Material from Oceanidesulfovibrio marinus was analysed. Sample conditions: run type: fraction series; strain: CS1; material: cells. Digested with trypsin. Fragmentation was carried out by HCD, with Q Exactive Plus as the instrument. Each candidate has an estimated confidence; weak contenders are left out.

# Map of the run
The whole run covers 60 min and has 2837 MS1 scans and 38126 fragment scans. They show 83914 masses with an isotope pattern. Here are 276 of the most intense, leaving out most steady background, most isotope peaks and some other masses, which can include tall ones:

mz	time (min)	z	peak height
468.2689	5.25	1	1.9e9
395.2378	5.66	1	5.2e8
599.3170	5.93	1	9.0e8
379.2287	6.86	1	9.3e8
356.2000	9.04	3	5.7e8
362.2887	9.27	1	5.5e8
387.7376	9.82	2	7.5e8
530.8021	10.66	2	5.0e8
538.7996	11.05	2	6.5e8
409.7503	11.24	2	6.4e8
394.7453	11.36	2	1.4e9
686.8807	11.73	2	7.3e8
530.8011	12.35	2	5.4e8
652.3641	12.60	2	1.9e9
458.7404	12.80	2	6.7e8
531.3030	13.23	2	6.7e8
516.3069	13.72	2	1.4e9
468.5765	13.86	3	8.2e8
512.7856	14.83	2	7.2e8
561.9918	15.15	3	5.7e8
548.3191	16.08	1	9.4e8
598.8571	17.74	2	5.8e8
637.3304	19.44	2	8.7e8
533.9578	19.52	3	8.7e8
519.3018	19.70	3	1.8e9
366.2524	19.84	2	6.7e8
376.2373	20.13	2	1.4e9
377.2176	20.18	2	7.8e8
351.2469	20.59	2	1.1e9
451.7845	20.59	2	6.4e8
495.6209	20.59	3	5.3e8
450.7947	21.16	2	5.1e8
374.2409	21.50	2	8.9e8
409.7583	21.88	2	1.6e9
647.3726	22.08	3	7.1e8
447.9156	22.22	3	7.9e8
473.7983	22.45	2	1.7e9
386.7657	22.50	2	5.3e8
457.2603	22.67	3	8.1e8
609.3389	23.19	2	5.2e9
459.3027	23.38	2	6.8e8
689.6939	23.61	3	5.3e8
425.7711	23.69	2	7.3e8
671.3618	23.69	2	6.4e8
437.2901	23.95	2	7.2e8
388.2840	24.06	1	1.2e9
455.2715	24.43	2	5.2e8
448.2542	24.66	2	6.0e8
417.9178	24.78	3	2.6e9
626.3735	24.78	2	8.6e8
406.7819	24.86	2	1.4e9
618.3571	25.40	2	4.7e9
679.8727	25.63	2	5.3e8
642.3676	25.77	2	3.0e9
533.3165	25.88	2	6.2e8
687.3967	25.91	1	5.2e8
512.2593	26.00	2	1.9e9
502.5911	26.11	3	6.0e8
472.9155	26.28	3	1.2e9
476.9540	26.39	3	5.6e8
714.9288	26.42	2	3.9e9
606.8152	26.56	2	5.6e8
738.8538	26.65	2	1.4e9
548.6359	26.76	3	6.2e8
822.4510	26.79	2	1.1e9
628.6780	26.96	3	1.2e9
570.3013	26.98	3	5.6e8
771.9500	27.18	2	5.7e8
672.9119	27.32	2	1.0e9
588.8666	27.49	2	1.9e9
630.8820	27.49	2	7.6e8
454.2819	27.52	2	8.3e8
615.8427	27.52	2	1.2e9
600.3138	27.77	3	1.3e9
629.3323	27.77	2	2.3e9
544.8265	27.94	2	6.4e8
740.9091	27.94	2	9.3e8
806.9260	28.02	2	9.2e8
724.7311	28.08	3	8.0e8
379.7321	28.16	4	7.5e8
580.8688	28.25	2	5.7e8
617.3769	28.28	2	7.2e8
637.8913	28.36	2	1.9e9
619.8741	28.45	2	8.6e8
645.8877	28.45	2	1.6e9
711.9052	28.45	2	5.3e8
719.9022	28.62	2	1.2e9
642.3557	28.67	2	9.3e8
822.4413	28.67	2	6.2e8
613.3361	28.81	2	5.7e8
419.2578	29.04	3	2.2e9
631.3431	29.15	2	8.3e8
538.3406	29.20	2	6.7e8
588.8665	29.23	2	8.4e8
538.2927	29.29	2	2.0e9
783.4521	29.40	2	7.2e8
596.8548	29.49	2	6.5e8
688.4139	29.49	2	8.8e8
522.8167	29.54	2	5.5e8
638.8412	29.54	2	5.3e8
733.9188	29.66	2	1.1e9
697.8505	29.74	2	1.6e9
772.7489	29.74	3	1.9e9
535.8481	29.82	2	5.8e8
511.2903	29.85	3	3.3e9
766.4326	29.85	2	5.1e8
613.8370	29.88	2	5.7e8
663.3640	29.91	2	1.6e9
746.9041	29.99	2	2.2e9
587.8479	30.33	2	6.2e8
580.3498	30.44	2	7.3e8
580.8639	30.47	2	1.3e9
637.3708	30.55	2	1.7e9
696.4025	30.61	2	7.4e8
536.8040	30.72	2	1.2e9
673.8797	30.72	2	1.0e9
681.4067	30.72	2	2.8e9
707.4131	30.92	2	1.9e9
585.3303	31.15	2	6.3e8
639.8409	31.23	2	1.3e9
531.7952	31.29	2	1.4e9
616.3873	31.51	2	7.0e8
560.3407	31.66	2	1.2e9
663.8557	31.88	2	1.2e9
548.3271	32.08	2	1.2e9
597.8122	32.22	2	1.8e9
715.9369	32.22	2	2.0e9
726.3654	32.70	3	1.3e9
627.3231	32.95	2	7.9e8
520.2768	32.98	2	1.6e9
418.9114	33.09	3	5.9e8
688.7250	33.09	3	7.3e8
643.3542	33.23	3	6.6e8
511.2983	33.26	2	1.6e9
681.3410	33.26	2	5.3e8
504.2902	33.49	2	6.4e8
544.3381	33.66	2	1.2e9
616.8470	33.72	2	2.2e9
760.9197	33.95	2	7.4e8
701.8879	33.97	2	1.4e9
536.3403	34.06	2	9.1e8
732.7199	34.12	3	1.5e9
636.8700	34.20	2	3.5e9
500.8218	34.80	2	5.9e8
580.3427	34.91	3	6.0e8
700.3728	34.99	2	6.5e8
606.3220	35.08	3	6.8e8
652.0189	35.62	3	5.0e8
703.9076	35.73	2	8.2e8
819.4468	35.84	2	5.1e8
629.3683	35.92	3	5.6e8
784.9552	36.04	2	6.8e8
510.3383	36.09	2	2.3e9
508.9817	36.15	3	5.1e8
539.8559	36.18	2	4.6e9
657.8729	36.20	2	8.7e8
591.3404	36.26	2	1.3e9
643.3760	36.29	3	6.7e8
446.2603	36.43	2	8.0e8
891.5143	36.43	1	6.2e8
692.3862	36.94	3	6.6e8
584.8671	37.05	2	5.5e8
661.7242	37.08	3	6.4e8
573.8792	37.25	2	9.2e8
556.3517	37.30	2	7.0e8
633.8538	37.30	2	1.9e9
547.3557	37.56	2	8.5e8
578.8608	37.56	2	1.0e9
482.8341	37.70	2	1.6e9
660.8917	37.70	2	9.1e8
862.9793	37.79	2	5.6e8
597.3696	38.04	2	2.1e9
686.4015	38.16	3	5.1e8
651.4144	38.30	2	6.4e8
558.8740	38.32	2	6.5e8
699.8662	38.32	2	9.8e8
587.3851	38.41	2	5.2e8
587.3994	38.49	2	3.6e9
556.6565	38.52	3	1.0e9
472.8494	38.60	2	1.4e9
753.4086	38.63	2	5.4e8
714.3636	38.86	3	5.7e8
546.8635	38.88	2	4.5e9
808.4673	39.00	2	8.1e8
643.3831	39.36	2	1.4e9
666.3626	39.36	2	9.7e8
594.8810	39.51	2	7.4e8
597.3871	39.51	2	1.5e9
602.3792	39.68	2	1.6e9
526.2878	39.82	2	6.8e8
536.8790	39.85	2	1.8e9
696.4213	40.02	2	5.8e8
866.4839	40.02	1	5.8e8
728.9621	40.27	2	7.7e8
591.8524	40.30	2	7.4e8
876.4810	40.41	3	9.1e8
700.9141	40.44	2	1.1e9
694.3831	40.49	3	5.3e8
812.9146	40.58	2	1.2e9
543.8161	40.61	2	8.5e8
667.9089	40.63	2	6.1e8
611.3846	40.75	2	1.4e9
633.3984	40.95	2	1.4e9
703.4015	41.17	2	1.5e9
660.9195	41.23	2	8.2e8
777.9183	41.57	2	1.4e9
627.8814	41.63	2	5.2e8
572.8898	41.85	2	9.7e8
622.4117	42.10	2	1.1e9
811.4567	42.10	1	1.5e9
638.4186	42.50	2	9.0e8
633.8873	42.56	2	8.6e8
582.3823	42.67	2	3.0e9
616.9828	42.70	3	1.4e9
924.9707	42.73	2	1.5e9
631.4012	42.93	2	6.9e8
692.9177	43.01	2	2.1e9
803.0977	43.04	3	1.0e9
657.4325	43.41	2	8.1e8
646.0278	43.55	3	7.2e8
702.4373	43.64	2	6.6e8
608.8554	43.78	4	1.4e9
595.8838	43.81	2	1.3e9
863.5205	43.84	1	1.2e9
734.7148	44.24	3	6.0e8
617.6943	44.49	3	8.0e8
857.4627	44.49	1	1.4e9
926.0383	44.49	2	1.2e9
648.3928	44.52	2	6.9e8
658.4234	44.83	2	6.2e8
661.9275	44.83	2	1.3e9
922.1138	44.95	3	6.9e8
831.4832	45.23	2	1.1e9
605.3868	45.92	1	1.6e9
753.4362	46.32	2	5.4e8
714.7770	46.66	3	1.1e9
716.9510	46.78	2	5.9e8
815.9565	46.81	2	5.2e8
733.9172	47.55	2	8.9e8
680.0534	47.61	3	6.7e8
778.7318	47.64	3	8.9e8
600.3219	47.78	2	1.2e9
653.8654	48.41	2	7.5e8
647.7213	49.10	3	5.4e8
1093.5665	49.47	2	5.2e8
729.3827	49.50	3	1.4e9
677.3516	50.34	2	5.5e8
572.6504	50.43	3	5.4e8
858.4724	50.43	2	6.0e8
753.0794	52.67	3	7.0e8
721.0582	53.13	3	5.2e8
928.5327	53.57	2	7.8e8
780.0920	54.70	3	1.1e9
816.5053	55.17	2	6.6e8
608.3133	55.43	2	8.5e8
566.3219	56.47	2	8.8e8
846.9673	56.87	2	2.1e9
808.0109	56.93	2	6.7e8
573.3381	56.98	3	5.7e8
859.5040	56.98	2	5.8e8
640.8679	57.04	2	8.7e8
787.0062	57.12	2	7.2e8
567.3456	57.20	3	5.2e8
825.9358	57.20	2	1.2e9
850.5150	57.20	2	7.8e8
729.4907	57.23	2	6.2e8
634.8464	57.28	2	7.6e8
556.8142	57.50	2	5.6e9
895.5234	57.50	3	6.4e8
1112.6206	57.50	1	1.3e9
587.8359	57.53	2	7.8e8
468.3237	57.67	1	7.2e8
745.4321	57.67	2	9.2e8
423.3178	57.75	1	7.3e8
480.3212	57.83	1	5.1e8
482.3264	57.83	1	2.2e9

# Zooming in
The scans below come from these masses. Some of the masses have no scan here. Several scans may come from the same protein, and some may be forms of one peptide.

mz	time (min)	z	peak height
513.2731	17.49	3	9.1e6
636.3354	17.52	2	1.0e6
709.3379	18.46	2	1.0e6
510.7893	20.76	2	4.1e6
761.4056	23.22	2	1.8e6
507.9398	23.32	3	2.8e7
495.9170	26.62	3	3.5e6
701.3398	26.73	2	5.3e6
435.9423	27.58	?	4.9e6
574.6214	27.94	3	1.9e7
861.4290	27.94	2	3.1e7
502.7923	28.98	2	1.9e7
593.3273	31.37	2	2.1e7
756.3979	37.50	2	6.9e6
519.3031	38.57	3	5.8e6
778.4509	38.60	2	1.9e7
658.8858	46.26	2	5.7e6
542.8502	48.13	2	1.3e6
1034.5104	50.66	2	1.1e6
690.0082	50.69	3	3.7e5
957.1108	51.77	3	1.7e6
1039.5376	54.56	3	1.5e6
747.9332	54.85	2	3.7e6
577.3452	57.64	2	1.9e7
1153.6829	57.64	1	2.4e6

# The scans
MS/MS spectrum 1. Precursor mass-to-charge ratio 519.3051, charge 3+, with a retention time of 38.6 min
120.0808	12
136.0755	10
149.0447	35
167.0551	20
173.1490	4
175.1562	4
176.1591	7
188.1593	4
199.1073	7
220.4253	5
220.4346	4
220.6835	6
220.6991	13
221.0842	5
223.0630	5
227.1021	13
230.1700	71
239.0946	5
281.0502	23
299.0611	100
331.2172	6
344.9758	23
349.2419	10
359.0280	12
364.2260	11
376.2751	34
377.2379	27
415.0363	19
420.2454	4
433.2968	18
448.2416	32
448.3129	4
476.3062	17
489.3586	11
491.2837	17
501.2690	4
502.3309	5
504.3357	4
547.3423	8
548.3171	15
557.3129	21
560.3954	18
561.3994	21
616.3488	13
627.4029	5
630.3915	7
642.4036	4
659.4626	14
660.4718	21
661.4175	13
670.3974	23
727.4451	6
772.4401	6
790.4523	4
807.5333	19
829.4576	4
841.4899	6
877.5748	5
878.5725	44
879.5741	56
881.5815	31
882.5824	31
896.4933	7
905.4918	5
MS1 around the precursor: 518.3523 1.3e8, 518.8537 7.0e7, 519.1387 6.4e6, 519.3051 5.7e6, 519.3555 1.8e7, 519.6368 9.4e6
Likeliest peptide: [+229.1629]-SLGEVGGPGALTLR
How sure: 85%
Other possibilities: [+229.1629]-TPELPELNGK[+229.1629], 5%
The evidence is split between these peptides.
Assignments (first sequence): y4 502.3309; y6 630.3915; y7 727.4451; y7^2 364.2260; y9 841.4899; b4 616.3488; b6 772.4401; b7 829.4576; tag ion 230.1700

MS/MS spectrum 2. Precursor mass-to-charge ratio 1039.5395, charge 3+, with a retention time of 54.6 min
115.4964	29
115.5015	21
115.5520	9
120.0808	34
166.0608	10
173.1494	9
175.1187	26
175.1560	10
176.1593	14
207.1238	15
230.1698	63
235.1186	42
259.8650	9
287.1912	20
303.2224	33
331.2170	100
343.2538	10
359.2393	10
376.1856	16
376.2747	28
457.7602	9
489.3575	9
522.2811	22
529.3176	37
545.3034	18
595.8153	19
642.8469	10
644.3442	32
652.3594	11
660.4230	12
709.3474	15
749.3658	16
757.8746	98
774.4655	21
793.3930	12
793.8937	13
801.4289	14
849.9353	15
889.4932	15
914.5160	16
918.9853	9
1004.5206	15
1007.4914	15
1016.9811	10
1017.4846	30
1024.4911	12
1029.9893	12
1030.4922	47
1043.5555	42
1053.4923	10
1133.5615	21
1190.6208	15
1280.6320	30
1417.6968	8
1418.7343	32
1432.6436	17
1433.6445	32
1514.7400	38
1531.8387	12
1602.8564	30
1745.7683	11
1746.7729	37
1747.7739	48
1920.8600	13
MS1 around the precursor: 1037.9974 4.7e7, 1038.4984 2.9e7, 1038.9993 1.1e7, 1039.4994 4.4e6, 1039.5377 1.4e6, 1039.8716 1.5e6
Likeliest peptide: [+229.1629]-LADQSGLEFIDLAPHFEDDNGNLK[+229.1629]
How sure: 99%
Other possibilities: n/a
Assignments: y1 376.2747; y2 489.3575; y4 660.4230; y5 774.4655; y6 889.4932; y7 1004.5206; y8 1133.5615; y9 1280.6320; y10 1417.6968; y10^2 709.3474; y11 1514.7400; y11^2 757.8746; y12^2 793.3930; y13^2 849.9353; b1 343.2538; b3 529.3176; b6 801.4289; b7 914.5160; b8 1043.5555; b9 1190.6208; b11 1418.7343; b13 1602.8564; b15^2 918.9853; y11-NH3^2 749.3658; internal-PH-CO 207.1238; internal-PH 235.1186; internal-FID 376.1856; immonium F 120.0808; tag ion 230.1698; y12^2+i 793.8937

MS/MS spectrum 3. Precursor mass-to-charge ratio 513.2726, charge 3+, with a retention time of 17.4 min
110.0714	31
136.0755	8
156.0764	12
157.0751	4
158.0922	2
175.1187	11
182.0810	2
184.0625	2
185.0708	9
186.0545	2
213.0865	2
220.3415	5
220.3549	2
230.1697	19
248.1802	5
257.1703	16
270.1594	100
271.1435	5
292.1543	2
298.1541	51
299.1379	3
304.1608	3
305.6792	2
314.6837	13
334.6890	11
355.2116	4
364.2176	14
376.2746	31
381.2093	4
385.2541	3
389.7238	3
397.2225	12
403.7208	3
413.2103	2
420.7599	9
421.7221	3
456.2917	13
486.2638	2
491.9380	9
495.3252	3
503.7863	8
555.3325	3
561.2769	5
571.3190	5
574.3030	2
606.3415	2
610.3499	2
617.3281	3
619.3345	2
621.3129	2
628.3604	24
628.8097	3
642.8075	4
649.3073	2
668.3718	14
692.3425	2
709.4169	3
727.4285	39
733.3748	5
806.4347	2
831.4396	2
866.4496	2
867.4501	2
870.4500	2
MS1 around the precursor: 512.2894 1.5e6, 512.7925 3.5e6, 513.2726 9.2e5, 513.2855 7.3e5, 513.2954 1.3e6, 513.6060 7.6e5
Likeliest peptide: [+229.1629]-M[+15.9949]LENHPDAPLR
How sure: 99%
Other possibilities: n/a
Assignments: y1 175.1187; y3 385.2541; y4 456.2917; y5 571.3190; y6 668.3718; y6^2 334.6890; b3 619.3345; b4 733.3748; y1-NH3 158.0922; b3-CH4SO 555.3325; b5-CH4SO 806.4347; prec-CH4SO^3 491.9380; immonium H 110.0714; tag ion 230.1697

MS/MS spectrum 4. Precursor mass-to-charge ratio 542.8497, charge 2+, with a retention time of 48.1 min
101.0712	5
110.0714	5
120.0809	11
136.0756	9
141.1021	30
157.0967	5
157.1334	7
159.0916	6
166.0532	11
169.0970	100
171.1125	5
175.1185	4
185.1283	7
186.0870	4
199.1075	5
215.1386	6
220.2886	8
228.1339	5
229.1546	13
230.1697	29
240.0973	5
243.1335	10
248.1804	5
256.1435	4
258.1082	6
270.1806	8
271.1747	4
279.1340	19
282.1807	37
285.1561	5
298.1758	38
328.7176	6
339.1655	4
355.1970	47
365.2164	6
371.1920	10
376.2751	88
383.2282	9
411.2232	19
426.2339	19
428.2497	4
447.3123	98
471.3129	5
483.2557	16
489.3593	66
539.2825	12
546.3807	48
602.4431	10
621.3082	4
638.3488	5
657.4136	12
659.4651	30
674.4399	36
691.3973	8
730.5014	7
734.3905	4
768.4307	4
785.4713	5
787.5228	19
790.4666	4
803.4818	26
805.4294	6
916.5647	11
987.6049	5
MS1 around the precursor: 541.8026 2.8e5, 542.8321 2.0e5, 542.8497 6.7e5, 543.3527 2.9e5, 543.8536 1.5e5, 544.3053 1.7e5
Likeliest peptide: no reliable match

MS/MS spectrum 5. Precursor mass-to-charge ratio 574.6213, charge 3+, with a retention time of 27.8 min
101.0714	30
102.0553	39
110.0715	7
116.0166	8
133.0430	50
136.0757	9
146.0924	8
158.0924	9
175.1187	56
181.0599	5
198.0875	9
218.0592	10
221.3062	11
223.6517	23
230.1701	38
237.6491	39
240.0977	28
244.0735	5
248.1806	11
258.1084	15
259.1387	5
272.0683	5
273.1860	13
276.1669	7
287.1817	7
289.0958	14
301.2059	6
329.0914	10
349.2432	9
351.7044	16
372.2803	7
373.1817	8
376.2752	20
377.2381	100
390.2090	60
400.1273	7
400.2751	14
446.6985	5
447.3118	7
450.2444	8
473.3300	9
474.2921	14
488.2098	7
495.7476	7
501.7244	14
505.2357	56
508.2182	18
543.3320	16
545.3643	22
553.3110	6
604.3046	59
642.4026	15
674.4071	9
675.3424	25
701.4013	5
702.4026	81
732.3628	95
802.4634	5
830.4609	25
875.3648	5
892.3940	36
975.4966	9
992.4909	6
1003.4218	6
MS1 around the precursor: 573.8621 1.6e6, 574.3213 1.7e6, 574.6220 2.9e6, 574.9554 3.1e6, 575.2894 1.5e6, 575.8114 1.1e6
Likeliest peptide: [+229.1629]-FPVEQC[+57.0215]GAVDNTR
How sure: 99%
Other possibilities: n/a
Assignments: y1 175.1187; y2 276.1669; y3 390.2090; y4 505.2357; y5 604.3046; y6 675.3424; y7 732.3628; y8 892.3940; y8^2 446.6985; b1 377.2381; b2 474.2921; b4 702.4026; b5 830.4609; y1-NH3 158.0924; y2-NH3 259.1387; y3-NH3 373.1817; y4-NH3 488.2098; y8-NH3 875.3648; y9-NH3 1003.4218; y9-H2O^2 501.7244; a1 349.2432; a3 545.3643; a4 674.4071; a5 802.4634; internal-C[+57.0215]G 218.0592; internal-EQ-H2O 240.0977; internal-EQ 258.1084; internal-QC[+57.0215] 289.0958; immonium Q 101.0714; immonium E 102.0553; immonium C(cam) 133.0430; tag ion 230.1701

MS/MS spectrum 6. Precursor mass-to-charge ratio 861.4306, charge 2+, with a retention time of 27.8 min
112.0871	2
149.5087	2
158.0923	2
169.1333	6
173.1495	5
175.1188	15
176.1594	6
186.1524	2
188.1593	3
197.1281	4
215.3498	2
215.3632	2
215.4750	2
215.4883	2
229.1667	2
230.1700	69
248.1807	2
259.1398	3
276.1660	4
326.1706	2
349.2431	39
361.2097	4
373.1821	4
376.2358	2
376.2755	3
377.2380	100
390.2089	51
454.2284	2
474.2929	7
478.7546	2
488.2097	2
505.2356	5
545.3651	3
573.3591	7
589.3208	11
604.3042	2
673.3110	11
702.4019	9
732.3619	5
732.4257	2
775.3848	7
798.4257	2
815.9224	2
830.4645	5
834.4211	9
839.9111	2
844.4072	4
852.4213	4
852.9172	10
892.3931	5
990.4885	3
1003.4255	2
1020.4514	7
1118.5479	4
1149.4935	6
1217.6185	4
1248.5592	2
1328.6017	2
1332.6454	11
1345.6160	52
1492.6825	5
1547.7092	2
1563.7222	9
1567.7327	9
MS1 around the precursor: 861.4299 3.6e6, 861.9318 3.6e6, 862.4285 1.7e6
Same neutral mass as scan 5, at another charge and at about the same time. Shared peaks include scan 5's b5, y1, y2, y3, y4, y5, y7 and y8.
Likeliest peptide: [+229.1629]-FPVEQC[+57.0215]GAVDNTR
How sure: 99%
Other possibilities: n/a
Assignments: y1 175.1188; y2 276.1660; y3 390.2089; y4 505.2356; y5 604.3042; y7 732.3619; y8 892.3931; y9 1020.4514; y10 1149.4935; y11 1248.5592; y12 1345.6160; y12^2 673.3110; b1 377.2380; b2 474.2929; b3 573.3591; b4 702.4019; b5 830.4645; b6 990.4885; b8 1118.5479; b9 1217.6185; b10 1332.6454; y1-NH3 158.0923; y2-NH3 259.1398; y3-NH3 373.1821; y4-NH3 488.2097; y9-NH3 1003.4255; a1 349.2431; a3 545.3651; prec-H2O^2 852.4213; prec-NH3^2 852.9172; internal-PV-CO 169.1333; internal-PV 197.1281; internal-PVE 326.1706; internal-PVEQ 454.2284; immonium R-NH3 112.0871; tag ion 230.1700

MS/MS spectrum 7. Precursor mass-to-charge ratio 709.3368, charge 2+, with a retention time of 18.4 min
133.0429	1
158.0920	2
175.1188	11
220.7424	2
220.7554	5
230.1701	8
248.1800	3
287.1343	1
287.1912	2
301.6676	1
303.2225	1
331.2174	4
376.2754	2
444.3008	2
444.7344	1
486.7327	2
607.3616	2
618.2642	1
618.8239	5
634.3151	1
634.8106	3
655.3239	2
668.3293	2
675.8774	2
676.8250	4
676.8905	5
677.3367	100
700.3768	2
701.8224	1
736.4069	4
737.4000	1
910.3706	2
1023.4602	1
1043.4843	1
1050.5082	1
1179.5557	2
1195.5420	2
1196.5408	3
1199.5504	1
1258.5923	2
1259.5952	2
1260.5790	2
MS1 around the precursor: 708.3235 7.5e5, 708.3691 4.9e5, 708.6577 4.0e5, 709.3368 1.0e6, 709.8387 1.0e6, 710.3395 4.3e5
Likeliest peptide: [+229.1629]-TLYEM[+15.9949]C[+57.0215]AER
How sure: 90%
Other possibilities: n/a
Assignments: y1 175.1188; b1 331.2174; b2 444.3008; b3 607.3616; b4 736.4069; y1-NH3 158.0920; y2-NH3 287.1343; y5-CH4SO 618.2642; y7-CH4SO 910.3706; y8-CH4SO 1023.4602; b7-CH4SO 1050.5082; b8-CH4SO 1179.5557; a1 303.2225; prec-CH4SO^2 677.3367; immonium C(cam) 133.0429; tag ion 230.1701

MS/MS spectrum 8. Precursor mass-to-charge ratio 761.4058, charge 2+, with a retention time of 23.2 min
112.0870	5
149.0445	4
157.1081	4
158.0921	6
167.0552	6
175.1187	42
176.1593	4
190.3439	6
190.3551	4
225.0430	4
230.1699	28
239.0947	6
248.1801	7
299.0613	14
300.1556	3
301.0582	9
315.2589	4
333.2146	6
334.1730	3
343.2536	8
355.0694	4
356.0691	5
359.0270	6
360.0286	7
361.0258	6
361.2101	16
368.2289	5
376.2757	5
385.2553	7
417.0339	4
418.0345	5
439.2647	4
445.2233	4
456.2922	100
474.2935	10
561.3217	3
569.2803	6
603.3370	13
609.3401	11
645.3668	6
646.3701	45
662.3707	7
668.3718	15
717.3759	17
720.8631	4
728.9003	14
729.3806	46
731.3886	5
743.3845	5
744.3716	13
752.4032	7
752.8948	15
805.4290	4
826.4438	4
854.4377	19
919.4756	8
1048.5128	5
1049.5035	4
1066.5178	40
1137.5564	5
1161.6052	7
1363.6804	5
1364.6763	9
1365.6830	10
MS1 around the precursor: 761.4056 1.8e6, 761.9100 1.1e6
Against scan 3, the neutral mass is about 16.00 Da lighter. The peaks in common include scan 3's y1, y3, y4 and y6. Shifted by that mass: that scan's b3 to 603.3370, b4 to 717.3759.
Likeliest peptide: [+229.1629]-MLENHPDAPLR
How sure: 99%
Other possibilities: n/a
Assignments: y1 175.1187; y3 385.2553; y4 456.2922; y6 668.3718; y7 805.4290; y8 919.4756; y9 1048.5128; y10 1161.6052; b1 361.2101; b2 474.2935; b3 603.3370; b4 717.3759; b5 854.4377; b7 1066.5178; b8 1137.5564; b8^2 569.2803; y1-H2O 157.1081; y1-NH3 158.0921; y3-NH3 368.2289; y4-NH3 439.2647; a1 333.2146; a5 826.4438; prec-H2O^2 752.4032; prec-NH3^2 752.8948; immonium R-NH3 112.0870; tag ion 230.1699

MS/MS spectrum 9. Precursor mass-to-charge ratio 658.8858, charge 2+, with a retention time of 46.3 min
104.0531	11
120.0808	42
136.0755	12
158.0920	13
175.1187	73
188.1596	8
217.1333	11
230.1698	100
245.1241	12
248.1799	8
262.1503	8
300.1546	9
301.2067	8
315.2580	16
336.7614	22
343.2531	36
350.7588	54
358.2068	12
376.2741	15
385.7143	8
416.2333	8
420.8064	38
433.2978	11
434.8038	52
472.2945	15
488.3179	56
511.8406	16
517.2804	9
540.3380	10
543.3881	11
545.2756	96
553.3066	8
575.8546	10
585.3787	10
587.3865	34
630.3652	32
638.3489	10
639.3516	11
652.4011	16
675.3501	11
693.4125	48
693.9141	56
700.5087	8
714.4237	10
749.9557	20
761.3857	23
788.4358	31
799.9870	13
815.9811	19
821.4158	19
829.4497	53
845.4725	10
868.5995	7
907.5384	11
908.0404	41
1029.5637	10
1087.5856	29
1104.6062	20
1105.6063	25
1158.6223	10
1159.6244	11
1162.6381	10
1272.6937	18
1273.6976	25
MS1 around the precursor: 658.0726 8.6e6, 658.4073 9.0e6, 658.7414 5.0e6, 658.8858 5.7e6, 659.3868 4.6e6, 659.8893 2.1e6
Likeliest peptide: [+229.1629]-LELEDLSLR
How sure: 99%
Other possibilities: n/a
Assignments: y1 175.1187; y4 488.3179; y7 845.4725; b1 343.2531; b2 472.2945; b3 585.3787; b4 714.4237; b5 829.4497; b7 1029.5637; y1-NH3 158.0920; y3-NH3 358.2068; a1 315.2580; tag ion 230.1698

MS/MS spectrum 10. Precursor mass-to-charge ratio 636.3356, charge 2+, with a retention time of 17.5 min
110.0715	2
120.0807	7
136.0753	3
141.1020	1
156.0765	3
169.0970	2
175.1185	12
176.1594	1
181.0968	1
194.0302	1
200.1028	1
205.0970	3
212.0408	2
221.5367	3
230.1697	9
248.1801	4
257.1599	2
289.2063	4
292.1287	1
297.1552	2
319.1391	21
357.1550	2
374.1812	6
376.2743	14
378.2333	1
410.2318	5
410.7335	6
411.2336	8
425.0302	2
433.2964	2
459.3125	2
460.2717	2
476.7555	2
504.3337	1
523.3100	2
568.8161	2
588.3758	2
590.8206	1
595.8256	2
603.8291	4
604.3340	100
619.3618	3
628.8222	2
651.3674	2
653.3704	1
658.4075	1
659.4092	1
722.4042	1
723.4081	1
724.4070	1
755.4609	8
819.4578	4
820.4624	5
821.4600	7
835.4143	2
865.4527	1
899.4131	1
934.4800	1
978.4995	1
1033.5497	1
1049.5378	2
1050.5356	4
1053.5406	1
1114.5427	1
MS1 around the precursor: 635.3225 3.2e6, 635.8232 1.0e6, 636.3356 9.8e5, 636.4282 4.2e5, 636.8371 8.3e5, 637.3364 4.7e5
Likeliest peptide: [+229.1629]-SM[+15.9949]NYSAVVR
How sure: 90%
Other possibilities: n/a
Assignments: y1 175.1185; b6 899.4131; y2-NH3 257.1599; b6-CH4SO 835.4143; b7-CH4SO 934.4800; b8-CH4SO 1033.5497; a1 289.2063; prec-CH4SO^2 604.3340; immonium Y 136.0753; tag ion 230.1697

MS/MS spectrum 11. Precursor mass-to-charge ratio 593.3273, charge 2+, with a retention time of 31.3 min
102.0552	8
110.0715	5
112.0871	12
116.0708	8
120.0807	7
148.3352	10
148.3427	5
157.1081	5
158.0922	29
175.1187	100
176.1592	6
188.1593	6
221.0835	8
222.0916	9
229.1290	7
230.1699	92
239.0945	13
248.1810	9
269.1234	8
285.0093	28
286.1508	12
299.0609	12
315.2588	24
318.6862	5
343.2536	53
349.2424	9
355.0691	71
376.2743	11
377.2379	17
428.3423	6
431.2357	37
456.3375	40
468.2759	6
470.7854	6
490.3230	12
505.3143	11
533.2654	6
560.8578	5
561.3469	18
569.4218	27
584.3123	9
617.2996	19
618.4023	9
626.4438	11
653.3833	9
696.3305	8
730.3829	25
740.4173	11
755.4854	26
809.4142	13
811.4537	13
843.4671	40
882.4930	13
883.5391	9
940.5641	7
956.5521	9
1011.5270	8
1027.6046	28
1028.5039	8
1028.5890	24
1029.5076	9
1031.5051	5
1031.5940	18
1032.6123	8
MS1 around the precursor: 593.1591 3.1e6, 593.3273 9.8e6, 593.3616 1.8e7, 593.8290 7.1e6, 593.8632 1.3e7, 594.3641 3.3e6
Likeliest peptide: [+229.1629]-FLYSAAER
How sure: 99%
Other possibilities: n/a
Assignments: y1 175.1187; y5 533.2654; y6 696.3305; y7 809.4142; b1 377.2379; b2 490.3230; b3 653.3833; b4 740.4173; b5 811.4537; b6 882.4930; b7 1011.5270; y1-H2O 157.1081; y1-NH3 158.0922; y2-H2O 286.1508; a1 349.2424; immonium E 102.0552; immonium R-NH3 112.0871; immonium F 120.0807; tag ion 230.1699
Probably mixed in: [+229.1629]-LLIGEQGAR (2+, m/z 593.36): y4 431.2357; b2 456.3375; b3 569.4218; y6 617.2996; b4 626.4438; y7 730.3829; b5 755.4854; y8 843.4671; b6 883.5391; b7 940.5641

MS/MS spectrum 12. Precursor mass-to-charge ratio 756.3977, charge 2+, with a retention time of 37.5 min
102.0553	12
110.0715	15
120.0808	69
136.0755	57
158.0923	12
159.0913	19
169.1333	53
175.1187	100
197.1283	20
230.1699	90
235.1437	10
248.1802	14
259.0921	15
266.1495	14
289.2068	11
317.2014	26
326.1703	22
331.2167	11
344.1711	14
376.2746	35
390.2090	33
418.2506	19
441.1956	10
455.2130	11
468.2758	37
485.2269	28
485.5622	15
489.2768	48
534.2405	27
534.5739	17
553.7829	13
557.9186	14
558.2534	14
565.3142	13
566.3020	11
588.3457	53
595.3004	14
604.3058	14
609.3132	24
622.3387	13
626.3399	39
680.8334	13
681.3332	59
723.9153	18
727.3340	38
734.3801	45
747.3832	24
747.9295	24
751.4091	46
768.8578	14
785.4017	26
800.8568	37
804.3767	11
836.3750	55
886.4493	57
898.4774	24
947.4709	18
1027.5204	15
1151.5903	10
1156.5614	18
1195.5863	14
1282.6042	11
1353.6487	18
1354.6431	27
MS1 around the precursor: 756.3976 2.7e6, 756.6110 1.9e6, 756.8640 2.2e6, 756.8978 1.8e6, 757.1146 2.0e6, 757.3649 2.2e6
Likeliest peptide: [+229.1629]-STFGYTPPAWR
How sure: 99%
Other possibilities: n/a
Assignments: y1 175.1187; y5 626.3399; y8 947.4709; y10 1195.5863; b1 317.2014; b2 418.2506; b3 565.3142; b4 622.3387; b5 785.4017; b6 886.4493; b9 1151.5903; y1-NH3 158.0923; y2-NH3 344.1711; y5-NH3 609.3132; a1 289.2068; prec-H2O^2 747.3832; internal-PPA 266.1495; immonium F 120.0808; immonium Y 136.0755; immonium W 159.0913; tag ion 230.1699

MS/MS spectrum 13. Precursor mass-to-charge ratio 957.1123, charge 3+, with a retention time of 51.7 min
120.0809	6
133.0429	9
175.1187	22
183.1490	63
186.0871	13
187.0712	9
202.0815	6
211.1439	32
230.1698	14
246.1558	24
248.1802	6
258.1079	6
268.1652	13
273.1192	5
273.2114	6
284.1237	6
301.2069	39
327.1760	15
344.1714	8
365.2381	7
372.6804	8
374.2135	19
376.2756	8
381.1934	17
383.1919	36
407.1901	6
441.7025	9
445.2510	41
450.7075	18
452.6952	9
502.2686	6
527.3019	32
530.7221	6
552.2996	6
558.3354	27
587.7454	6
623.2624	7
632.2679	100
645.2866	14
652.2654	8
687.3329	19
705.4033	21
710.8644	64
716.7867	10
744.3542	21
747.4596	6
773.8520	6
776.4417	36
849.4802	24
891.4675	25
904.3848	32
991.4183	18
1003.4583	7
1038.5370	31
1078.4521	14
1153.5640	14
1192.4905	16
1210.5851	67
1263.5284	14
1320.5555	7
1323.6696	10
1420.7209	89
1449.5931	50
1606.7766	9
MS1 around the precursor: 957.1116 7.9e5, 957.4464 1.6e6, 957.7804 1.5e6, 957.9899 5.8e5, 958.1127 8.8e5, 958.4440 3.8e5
Likeliest peptide: [+229.1629]-APEC[+57.0215]GC[+57.0215]SSNAGEPLGDFDAFLAQAR
How sure: 99%
Other possibilities: n/a
Assignments: y1 175.1187; y2 246.1558; y3 374.2135; y4 445.2510; y5 558.3354; y6 705.4033; y7 776.4417; y8 891.4675; y9 1038.5370; y10 1153.5640; y11 1210.5851; y12 1323.6696; y13 1420.7209; y13^2 710.8644; y15 1606.7766; b1 301.2069; b3 527.3019; b4 687.3329; b5 744.3542; b6 904.3848; b7 991.4183; b8 1078.4521; b9 1192.4905; b10 1263.5284; b11 1320.5555; b12 1449.5931; a1 273.2114; internal-PL-CO 183.1490; internal-NA 186.0871; internal-GE 187.0712; internal-SN 202.0815; internal-PL 211.1439; internal-AGE 258.1079; internal-PLG 268.1652; internal-SNA 273.1192; internal-GEP 284.1237; internal-PLGD 383.1919; internal-PLGDFD 645.2866; immonium F 120.0809; immonium C(cam) 133.0429; tag ion 230.1698

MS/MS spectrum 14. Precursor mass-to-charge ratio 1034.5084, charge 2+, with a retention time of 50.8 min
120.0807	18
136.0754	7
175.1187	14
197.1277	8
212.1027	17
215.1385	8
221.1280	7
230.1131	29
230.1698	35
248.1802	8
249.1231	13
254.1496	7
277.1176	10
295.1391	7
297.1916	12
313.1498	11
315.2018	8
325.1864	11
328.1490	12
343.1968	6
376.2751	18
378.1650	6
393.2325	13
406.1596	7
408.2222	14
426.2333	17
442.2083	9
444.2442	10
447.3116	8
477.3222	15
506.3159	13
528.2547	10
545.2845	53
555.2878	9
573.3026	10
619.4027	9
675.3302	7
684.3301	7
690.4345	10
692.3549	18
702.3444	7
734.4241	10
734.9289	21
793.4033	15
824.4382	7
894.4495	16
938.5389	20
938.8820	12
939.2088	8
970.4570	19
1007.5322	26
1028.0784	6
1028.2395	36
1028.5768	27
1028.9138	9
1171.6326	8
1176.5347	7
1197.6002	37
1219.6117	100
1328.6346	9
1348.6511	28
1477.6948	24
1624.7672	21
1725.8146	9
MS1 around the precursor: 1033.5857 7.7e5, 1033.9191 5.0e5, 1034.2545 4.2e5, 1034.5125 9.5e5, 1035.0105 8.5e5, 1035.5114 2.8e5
Likeliest peptide: AGTLTFEEPDLTTFPC[+57.0215]LR
How sure: 99%
Other possibilities: n/a
Assignments: y1 175.1187; y4 545.2845; y5 692.3549; y6 793.4033; y7 894.4495; y8 1007.5322; y10 1219.6117; y11 1348.6511; y12 1477.6948; y13 1624.7672; y14 1725.8146; b3 230.1131; b4 343.1968; b5 444.2442; y4-NH3 528.2547; y5-NH3 675.3302; b3-H2O 212.1027; b4-H2O 325.1864; b5-H2O 426.2333; b6-H2O 573.3026; b7-H2O 702.3444; a4 315.2018; internal-TL-H2O 197.1277; internal-TL 215.1385; internal-TF-CO 221.1280; internal-TF 249.1231; internal-FE 277.1176; internal-TFE 378.1650; internal-FEE 406.1596; immonium F 120.0807

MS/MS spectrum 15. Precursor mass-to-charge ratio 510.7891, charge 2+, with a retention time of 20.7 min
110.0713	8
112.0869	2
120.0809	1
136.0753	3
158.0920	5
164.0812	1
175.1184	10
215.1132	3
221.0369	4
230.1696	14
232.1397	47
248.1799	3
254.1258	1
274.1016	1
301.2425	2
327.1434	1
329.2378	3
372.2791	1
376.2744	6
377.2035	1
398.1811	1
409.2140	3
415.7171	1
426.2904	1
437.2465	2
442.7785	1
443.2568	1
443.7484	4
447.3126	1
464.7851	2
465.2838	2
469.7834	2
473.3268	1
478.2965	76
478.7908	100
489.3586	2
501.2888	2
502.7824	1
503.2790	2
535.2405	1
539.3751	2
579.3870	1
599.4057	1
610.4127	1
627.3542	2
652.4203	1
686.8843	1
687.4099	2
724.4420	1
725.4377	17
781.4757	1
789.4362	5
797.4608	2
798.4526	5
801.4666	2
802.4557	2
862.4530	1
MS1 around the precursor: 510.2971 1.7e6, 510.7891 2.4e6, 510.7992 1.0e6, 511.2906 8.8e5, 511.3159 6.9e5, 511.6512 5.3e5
Likeliest peptide: [+229.1629]-M[+15.9949]LLADGR
How sure: 95%
Other possibilities: n/a
Assignments: y1 175.1184; y2 232.1397; b1 377.2035; b5 789.4362; y1-NH3 158.0920; y2-NH3 215.1132; y6-NH3 627.3542; b2-CH4SO 426.2904; b3-CH4SO 539.3751; b4-CH4SO 610.4127; b5-CH4SO 725.4377; prec-CH4SO^2 478.7908; immonium R-NH3 112.0869; tag ion 230.1696

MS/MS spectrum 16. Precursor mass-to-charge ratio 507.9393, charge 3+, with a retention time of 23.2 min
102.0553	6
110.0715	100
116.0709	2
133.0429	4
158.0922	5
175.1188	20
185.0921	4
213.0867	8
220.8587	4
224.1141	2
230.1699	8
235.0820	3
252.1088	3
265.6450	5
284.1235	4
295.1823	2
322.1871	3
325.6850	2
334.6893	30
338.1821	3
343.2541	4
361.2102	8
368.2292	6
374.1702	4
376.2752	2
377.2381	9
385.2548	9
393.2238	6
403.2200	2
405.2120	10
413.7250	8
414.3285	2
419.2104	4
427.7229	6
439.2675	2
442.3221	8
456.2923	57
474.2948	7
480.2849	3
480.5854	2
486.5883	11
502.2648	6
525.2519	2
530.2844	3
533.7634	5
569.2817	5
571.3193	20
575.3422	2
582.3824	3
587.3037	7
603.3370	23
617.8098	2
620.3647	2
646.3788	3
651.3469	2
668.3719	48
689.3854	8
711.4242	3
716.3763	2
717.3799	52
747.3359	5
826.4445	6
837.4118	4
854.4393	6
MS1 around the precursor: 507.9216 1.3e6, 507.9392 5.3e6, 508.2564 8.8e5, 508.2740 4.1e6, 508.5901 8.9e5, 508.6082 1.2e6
Same neutral mass as scan 8, at another charge and at about the same time. The peaks in common include that scan's b3, b4, b5, b8^2, y1, y3, y4 and y6.
Likeliest peptide: [+229.1629]-MLENHPDAPLR
How sure: 99%
Other possibilities: n/a
Assignments: y1 175.1188; y3 385.2548; y4 456.2923; y5 571.3193; y6 668.3719; y6^2 334.6893; y7^2 403.2200; b1 361.2102; b2 474.2948; b3 603.3370; b4 717.3799; b5 854.4393; b5^2 427.7229; b7^2 533.7634; b8^2 569.2817; b9^2 617.8098; y1-NH3 158.0922; y3-NH3 368.2292; y4-NH3 439.2675; y6-NH3 651.3469; y6-H2O^2 325.6850; b5-NH3 837.4118; b5-NH3^2 419.2104; b7-NH3^2 525.2519; a3 575.3422; a4 689.3854; a5 826.4445; prec-NH3^3 502.2648; internal-PD-CO 185.0921; internal-PD 213.0867; internal-NH-CO 224.1141; internal-NH 252.1088; internal-PDA 284.1235; immonium E 102.0553; immonium H 110.0715; tag ion 230.1699
Probably mixed in: [+229.1629]-IVM[+15.9949]GEC[+57.0215]GHAFR (3+, m/z 507.92): y2 322.1871; y3 393.2238; b2 442.3221; y4 530.2844; y5 587.3037; b4 646.3788; y6 747.3359

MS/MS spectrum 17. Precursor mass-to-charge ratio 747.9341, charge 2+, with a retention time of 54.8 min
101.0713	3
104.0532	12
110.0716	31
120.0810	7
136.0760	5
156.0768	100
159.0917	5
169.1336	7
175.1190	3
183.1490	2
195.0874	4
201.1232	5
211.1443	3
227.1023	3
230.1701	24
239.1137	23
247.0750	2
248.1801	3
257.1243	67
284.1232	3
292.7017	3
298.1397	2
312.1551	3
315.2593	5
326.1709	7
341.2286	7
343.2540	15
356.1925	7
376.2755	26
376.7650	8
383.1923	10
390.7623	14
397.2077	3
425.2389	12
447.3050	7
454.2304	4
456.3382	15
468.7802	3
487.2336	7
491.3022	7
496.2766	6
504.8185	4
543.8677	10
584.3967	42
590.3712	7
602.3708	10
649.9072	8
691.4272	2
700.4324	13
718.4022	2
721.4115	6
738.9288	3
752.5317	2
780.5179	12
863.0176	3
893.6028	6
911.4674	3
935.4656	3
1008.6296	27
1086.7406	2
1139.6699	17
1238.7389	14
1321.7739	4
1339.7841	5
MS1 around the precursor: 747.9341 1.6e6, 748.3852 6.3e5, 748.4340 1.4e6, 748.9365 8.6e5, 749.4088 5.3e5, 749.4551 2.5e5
Likeliest peptide: [+229.1629]-LIQPVLDMVTH
How sure: 99%
Other possibilities: n/a
Assignments: y1 156.0768; y2 257.1243; y3 356.1925; y4 487.2336; y8 911.4674; b1 343.2540; b2 456.3382; b3 584.3967; b5 780.5179; b6 893.6028; b7 1008.6296; b8 1139.6699; b9 1238.7389; b10 1339.7841; y2-H2O 239.1137; b10-H2O 1321.7739; a1 315.2593; prec-H2O^2 738.9288; internal-VT 201.1232; internal-DM 247.0750; internal-PVLD 425.2389; immonium Q 101.0713; immonium M 104.0532; immonium H 110.0716; tag ion 230.1701

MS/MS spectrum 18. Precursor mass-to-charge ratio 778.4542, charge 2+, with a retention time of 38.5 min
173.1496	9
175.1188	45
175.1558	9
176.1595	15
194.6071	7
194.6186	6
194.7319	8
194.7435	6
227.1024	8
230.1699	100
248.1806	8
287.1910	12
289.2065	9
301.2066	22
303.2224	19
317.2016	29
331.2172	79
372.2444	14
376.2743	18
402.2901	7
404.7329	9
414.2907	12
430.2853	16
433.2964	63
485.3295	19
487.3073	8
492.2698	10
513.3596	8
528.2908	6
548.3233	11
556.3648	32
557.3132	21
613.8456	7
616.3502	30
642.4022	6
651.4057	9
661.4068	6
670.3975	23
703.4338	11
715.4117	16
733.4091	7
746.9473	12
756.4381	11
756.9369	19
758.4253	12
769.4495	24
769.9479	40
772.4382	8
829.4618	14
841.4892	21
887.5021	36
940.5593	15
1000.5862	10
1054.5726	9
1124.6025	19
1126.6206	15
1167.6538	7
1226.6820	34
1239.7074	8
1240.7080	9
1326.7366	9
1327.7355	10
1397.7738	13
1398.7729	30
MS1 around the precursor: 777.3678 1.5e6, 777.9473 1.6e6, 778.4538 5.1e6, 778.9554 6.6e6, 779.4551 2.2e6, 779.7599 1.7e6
Same neutral mass as scan 1, at another charge and at about the same time. Shared peaks include scan 1's b4, b6, b7 and y9.
Likeliest peptide: [+229.1629]-SLGEVGGPGALTLR
How sure: 99%
Other possibilities: n/a
Assignments: y1 175.1188; y9 841.4892; y10 940.5593; y12 1126.6206; y13 1239.7074; b1 317.2016; b2 430.2853; b3 487.3073; b4 616.3502; b5 715.4117; b6 772.4382; b7 829.4618; b10 1054.5726; b11 1167.6538; a1 289.2065; a2 402.2901; prec-H2O^2 769.4495; tag ion 230.1699; prec-H2O^2+i 769.9479; y13+i 1240.7080

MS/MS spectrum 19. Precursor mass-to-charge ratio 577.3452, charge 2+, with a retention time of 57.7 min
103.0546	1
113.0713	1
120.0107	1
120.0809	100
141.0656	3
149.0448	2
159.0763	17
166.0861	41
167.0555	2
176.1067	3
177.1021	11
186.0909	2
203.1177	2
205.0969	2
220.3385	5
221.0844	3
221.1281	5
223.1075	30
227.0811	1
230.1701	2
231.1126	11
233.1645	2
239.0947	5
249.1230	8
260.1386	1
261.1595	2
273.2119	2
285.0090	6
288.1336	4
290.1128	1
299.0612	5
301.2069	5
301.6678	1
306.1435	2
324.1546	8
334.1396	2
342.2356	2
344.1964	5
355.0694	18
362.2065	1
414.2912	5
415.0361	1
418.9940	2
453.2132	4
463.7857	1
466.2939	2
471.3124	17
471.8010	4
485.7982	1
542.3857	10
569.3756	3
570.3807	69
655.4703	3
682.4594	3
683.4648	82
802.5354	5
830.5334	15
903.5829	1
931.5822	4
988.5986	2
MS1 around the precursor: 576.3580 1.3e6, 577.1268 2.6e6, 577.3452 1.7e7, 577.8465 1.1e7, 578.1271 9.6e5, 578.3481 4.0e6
Likeliest peptide: [+229.1629]-ALGVLFTGF
How sure: 99%
Other possibilities: n/a
Assignments: y1 166.0861; y2 223.1075; y3 324.1546; b1 301.2069; b2 414.2912; b3 471.3124; b4 570.3807; b5 683.4648; b6 830.5334; b7 931.5822; b8 988.5986; y2-H2O 205.0969; y3-H2O 306.1435; y4-H2O 453.2132; a1 273.2119; a4 542.3857; a5 655.4703; a6 802.5354; a7 903.5829; internal-TG-H2O 141.0656; internal-TG 159.0763; internal-FT-CO 221.1281; internal-FT-H2O 231.1126; internal-LF-CO 233.1645; internal-FT 249.1230; internal-LF 261.1595; internal-LFT-H2O 344.1964; internal-LFT 362.2065; immonium F 120.0809; tag ion 230.1701

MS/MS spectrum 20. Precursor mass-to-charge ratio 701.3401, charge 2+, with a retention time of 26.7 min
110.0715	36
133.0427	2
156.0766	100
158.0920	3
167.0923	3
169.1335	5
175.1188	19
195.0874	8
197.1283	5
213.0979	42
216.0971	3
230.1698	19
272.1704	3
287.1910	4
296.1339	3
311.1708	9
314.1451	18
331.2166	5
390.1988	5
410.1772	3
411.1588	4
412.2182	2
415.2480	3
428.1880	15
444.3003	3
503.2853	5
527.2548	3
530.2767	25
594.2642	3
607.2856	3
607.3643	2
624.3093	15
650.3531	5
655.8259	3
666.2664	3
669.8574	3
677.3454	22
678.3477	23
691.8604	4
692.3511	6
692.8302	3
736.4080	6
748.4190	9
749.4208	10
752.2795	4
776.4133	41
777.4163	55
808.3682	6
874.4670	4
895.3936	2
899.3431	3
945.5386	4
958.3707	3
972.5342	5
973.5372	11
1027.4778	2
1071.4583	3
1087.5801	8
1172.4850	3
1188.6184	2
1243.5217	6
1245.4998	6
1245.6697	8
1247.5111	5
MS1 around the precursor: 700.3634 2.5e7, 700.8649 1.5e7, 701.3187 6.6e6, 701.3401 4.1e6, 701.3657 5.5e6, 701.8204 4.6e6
Against scan 7, the neutral mass is about 15.99 Da lighter. Recurring here: that scan's b1, b2, b3, b4 and y1.
Likeliest peptide: [+229.1629]-TLYEMC[+57.0215]AER
How sure: 75%
Other possibilities: other, 25%
Assignments: y1 175.1188; y5 666.2664; y7 958.3707; y8 1071.4583; b1 331.2166; b2 444.3003; b3 607.3643; b4 736.4080; b6 1027.4778; y1-NH3 158.0920; prec-NH3^2 692.8302; immonium C(cam) 133.0427; tag ion 230.1698

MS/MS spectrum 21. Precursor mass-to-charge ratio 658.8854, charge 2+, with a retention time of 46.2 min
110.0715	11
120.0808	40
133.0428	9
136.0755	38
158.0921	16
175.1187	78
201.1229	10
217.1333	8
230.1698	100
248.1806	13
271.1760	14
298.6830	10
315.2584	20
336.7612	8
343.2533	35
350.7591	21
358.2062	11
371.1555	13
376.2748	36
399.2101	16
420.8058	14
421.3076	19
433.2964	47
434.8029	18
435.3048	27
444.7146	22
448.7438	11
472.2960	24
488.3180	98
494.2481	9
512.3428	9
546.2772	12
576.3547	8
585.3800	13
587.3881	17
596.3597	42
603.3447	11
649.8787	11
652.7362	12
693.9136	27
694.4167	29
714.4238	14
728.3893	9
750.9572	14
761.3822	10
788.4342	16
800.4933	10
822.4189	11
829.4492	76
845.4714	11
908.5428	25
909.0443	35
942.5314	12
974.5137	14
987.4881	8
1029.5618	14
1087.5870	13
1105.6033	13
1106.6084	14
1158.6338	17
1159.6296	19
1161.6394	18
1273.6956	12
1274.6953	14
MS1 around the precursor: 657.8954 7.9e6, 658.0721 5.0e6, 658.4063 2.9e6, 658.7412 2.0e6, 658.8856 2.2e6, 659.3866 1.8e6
Same precursor as scan 9 and at about the same time. Shared peaks include scan 9's b2, b3, b4, b5, b7, y1, y4 and y7.
Likeliest peptide: [+229.1629]-LELEDLSLR
How sure: 99%
Other possibilities: n/a
Assignments: y1 175.1187; y4 488.3180; y5 603.3447; y7 845.4714; y8 974.5137; b1 343.2533; b2 472.2960; b3 585.3800; b4 714.4238; b5 829.4492; b6 942.5314; b7 1029.5618; y1-NH3 158.0921; y2-NH3 271.1760; y3-NH3 358.2062; a1 315.2584; prec-H2O^2 649.8787; tag ion 230.1698

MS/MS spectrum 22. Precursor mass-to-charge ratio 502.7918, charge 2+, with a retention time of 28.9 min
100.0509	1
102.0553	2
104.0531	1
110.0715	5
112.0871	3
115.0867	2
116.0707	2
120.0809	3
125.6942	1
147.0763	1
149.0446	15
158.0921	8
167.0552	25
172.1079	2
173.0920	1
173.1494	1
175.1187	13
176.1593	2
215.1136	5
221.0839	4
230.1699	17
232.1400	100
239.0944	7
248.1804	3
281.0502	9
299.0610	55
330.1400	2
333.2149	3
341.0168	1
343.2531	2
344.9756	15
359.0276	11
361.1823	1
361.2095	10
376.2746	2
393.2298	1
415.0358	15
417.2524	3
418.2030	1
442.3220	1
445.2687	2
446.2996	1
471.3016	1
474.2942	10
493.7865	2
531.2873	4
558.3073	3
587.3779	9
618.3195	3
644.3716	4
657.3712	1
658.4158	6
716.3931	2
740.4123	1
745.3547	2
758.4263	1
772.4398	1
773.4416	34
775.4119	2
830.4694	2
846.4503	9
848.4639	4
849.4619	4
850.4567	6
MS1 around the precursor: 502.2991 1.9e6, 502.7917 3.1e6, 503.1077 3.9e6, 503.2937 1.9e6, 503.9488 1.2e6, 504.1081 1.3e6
Against scan 15, the neutral mass is about 15.99 Da lighter. The peaks in common include scan 15's y1 and y2. Shifted by that mass: that scan's b1 to 361.2095, b5 to 773.4416.
Likeliest peptide: [+229.1629]-MLLADGR
How sure: 99%
Other possibilities: n/a
Assignments: y1 175.1187; y2 232.1400; y4 418.2030; y5 531.2873; y6 644.3716; b1 361.2095; b2 474.2942; b3 587.3779; b4 658.4158; b5 773.4416; b6 830.4694; y1-NH3 158.0921; y2-NH3 215.1136; y3-NH3 330.1400; a1 333.2149; a2 446.2996; prec-H2O^2 493.7865; immonium M 104.0531; immonium R-NH3 112.0871; tag ion 230.1699

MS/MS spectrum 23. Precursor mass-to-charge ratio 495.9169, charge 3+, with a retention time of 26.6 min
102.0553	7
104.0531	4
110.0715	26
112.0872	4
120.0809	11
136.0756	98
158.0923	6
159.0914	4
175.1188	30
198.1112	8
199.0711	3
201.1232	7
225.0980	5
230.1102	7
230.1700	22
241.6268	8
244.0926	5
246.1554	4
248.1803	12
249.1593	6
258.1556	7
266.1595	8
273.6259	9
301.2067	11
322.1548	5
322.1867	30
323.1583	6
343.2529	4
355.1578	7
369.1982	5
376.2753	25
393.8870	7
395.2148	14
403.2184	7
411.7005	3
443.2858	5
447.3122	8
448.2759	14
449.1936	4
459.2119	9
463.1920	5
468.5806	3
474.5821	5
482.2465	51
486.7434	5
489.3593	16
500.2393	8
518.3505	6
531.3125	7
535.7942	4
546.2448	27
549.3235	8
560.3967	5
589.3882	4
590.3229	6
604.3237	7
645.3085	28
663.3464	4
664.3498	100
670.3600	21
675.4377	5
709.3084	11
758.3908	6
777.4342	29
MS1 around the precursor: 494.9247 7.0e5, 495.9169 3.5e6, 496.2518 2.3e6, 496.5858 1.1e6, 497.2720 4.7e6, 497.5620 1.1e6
Likeliest peptide: [+229.1629]-AFTDLYSHM[+15.9949]R
How sure: 99%
Other possibilities: n/a
Assignments: y1 175.1188; y2 322.1548; y3 459.2119; y3^2 230.1102; y4 546.2448; y4^2 273.6259; y5 709.3084; y5^2 355.1578; y6^2 411.7005; b1 301.2067; b2 448.2759; b3 549.3235; b4 664.3498; b5 777.4342; y1-NH3 158.0923; y2-CH4SO 258.1556; y3-CH4SO 395.2148; y3-CH4SO^2 198.1112; y4-CH4SO 482.2465; y4-CH4SO^2 241.6268; y5-CH4SO 645.3085; y5-CH4SO^2 323.1583; y6-CH4SO 758.3908; b3-H2O 531.3125; prec-CH4SO^3 474.5821; internal-SH 225.0980; immonium M 104.0531; immonium H 110.0715; immonium R-NH3 112.0872; immonium F 120.0809; immonium Y 136.0756; tag ion 230.1700

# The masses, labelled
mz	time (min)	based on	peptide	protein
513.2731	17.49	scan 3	[+229.1629]-M[+15.9949]LENHPDAPLR	Glycosyltransferase (A0A6P1ZIT0)
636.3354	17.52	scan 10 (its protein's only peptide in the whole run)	[+229.1629]-SM[+15.9949]NYSAVVR	TonB family protein (A0A6P1ZK13) (rests on one peptide)
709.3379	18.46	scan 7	[+229.1629]-TLYEM[+15.9949]C[+57.0215]AER	dTDP-4-dehydrorhamnose reductase (A0ABX6NAM6)
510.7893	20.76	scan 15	[+229.1629]-M[+15.9949]LLADGR	Radical SAM protein (A0ABX6NJF3)
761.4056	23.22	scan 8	[+229.1629]-MLENHPDAPLR	Glycosyltransferase (A0A6P1ZIT0)
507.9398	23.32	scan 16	[+229.1629]-MLENHPDAPLR	Glycosyltransferase (A0A6P1ZIT0)
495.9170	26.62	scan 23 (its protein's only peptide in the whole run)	[+229.1629]-AFTDLYSHM[+15.9949]R	N-acetyltransferase (A0A6P1ZIR3) (rests on one peptide)
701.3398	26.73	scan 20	[+229.1629]-TLYEMC[+57.0215]AER (uncertain)	dTDP-4-dehydrorhamnose reductase (A0ABX6NAM6), if the peptide is right
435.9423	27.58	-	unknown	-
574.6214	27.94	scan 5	[+229.1629]-FPVEQC[+57.0215]GAVDNTR	Radical SAM protein (A0ABX6NJF3)
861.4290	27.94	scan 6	[+229.1629]-FPVEQC[+57.0215]GAVDNTR	Radical SAM protein (A0ABX6NJF3)
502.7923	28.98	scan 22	[+229.1629]-MLLADGR	Radical SAM protein (A0ABX6NJF3)
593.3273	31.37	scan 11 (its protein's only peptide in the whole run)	[+229.1629]-FLYSAAER	UDP:flavonoid glycosyltransferase YjiC, YdhE family (A0ABX6NDK3) (rests on one peptide)
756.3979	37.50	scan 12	[+229.1629]-STFGYTPPAWR	dTDP-4-dehydrorhamnose reductase (A0ABX6NAM6)
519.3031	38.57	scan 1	[+229.1629]-SLGEVGGPGALTLR	dTDP-4-dehydrorhamnose reductase (A0ABX6NAM6)
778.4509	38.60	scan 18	[+229.1629]-SLGEVGGPGALTLR	dTDP-4-dehydrorhamnose reductase (A0ABX6NAM6)
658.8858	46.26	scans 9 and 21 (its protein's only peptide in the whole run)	[+229.1629]-LELEDLSLR	Bifunctional (P)ppGpp synthetase/guanosine-3',5'-bis(Diphosphate) 3'-pyrophosphohydrolase (A0A6P1ZEZ1) (rests on one peptide)
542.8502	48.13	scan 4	unknown	-
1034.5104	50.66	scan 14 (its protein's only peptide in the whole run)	AGTLTFEEPDLTTFPC[+57.0215]LR	dxr (rests on one peptide)
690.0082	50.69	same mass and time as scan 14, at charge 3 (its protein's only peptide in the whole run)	AGTLTFEEPDLTTFPC[+57.0215]LR	dxr (rests on one peptide)
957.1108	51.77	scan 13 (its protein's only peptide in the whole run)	[+229.1629]-APEC[+57.0215]GC[+57.0215]SSNAGEPLGDFDAFLAQAR	Radical SAM protein (A0ABX6NNY3) (rests on one peptide)
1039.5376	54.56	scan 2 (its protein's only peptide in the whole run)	[+229.1629]-LADQSGLEFIDLAPHFEDDNGNLK[+229.1629]	SGNH hydrolase-type esterase domain-containing protein (A0A6P1ZJU9) (rests on one peptide)
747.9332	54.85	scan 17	[+229.1629]-LIQPVLDMVTH	Radical SAM protein (A0ABX6NJF3)
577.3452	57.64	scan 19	[+229.1629]-ALGVLFTGF	Glycosyltransferase (A0A6P1ZIT0)
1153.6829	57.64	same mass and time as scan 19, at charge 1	[+229.1629]-ALGVLFTGF	Glycosyltransferase (A0A6P1ZIT0)

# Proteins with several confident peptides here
- Scans 1, 7, 12 and 18: 3 peptides of dTDP-4-dehydrorhamnose reductase (E8L03_01295, A0ABX6NAM6). These scans cover residues 101-109, 146-159 and 263-273 of its 293 residues. Scan 20 may belong here too.
- Scans 3, 8, 16 and 19: 2 peptides of Glycosyltransferase (DQK91_08370, A0A6P1ZIT0). These scans cover residues 240-250 and 273-281 of its 393 residues.
- Scans 5, 6, 15, 17 and 22: 3 peptides of Radical SAM protein (E8L03_13095, A0ABX6NJF3). These scans cover residues 174-184 and 393-412 of its 493 residues.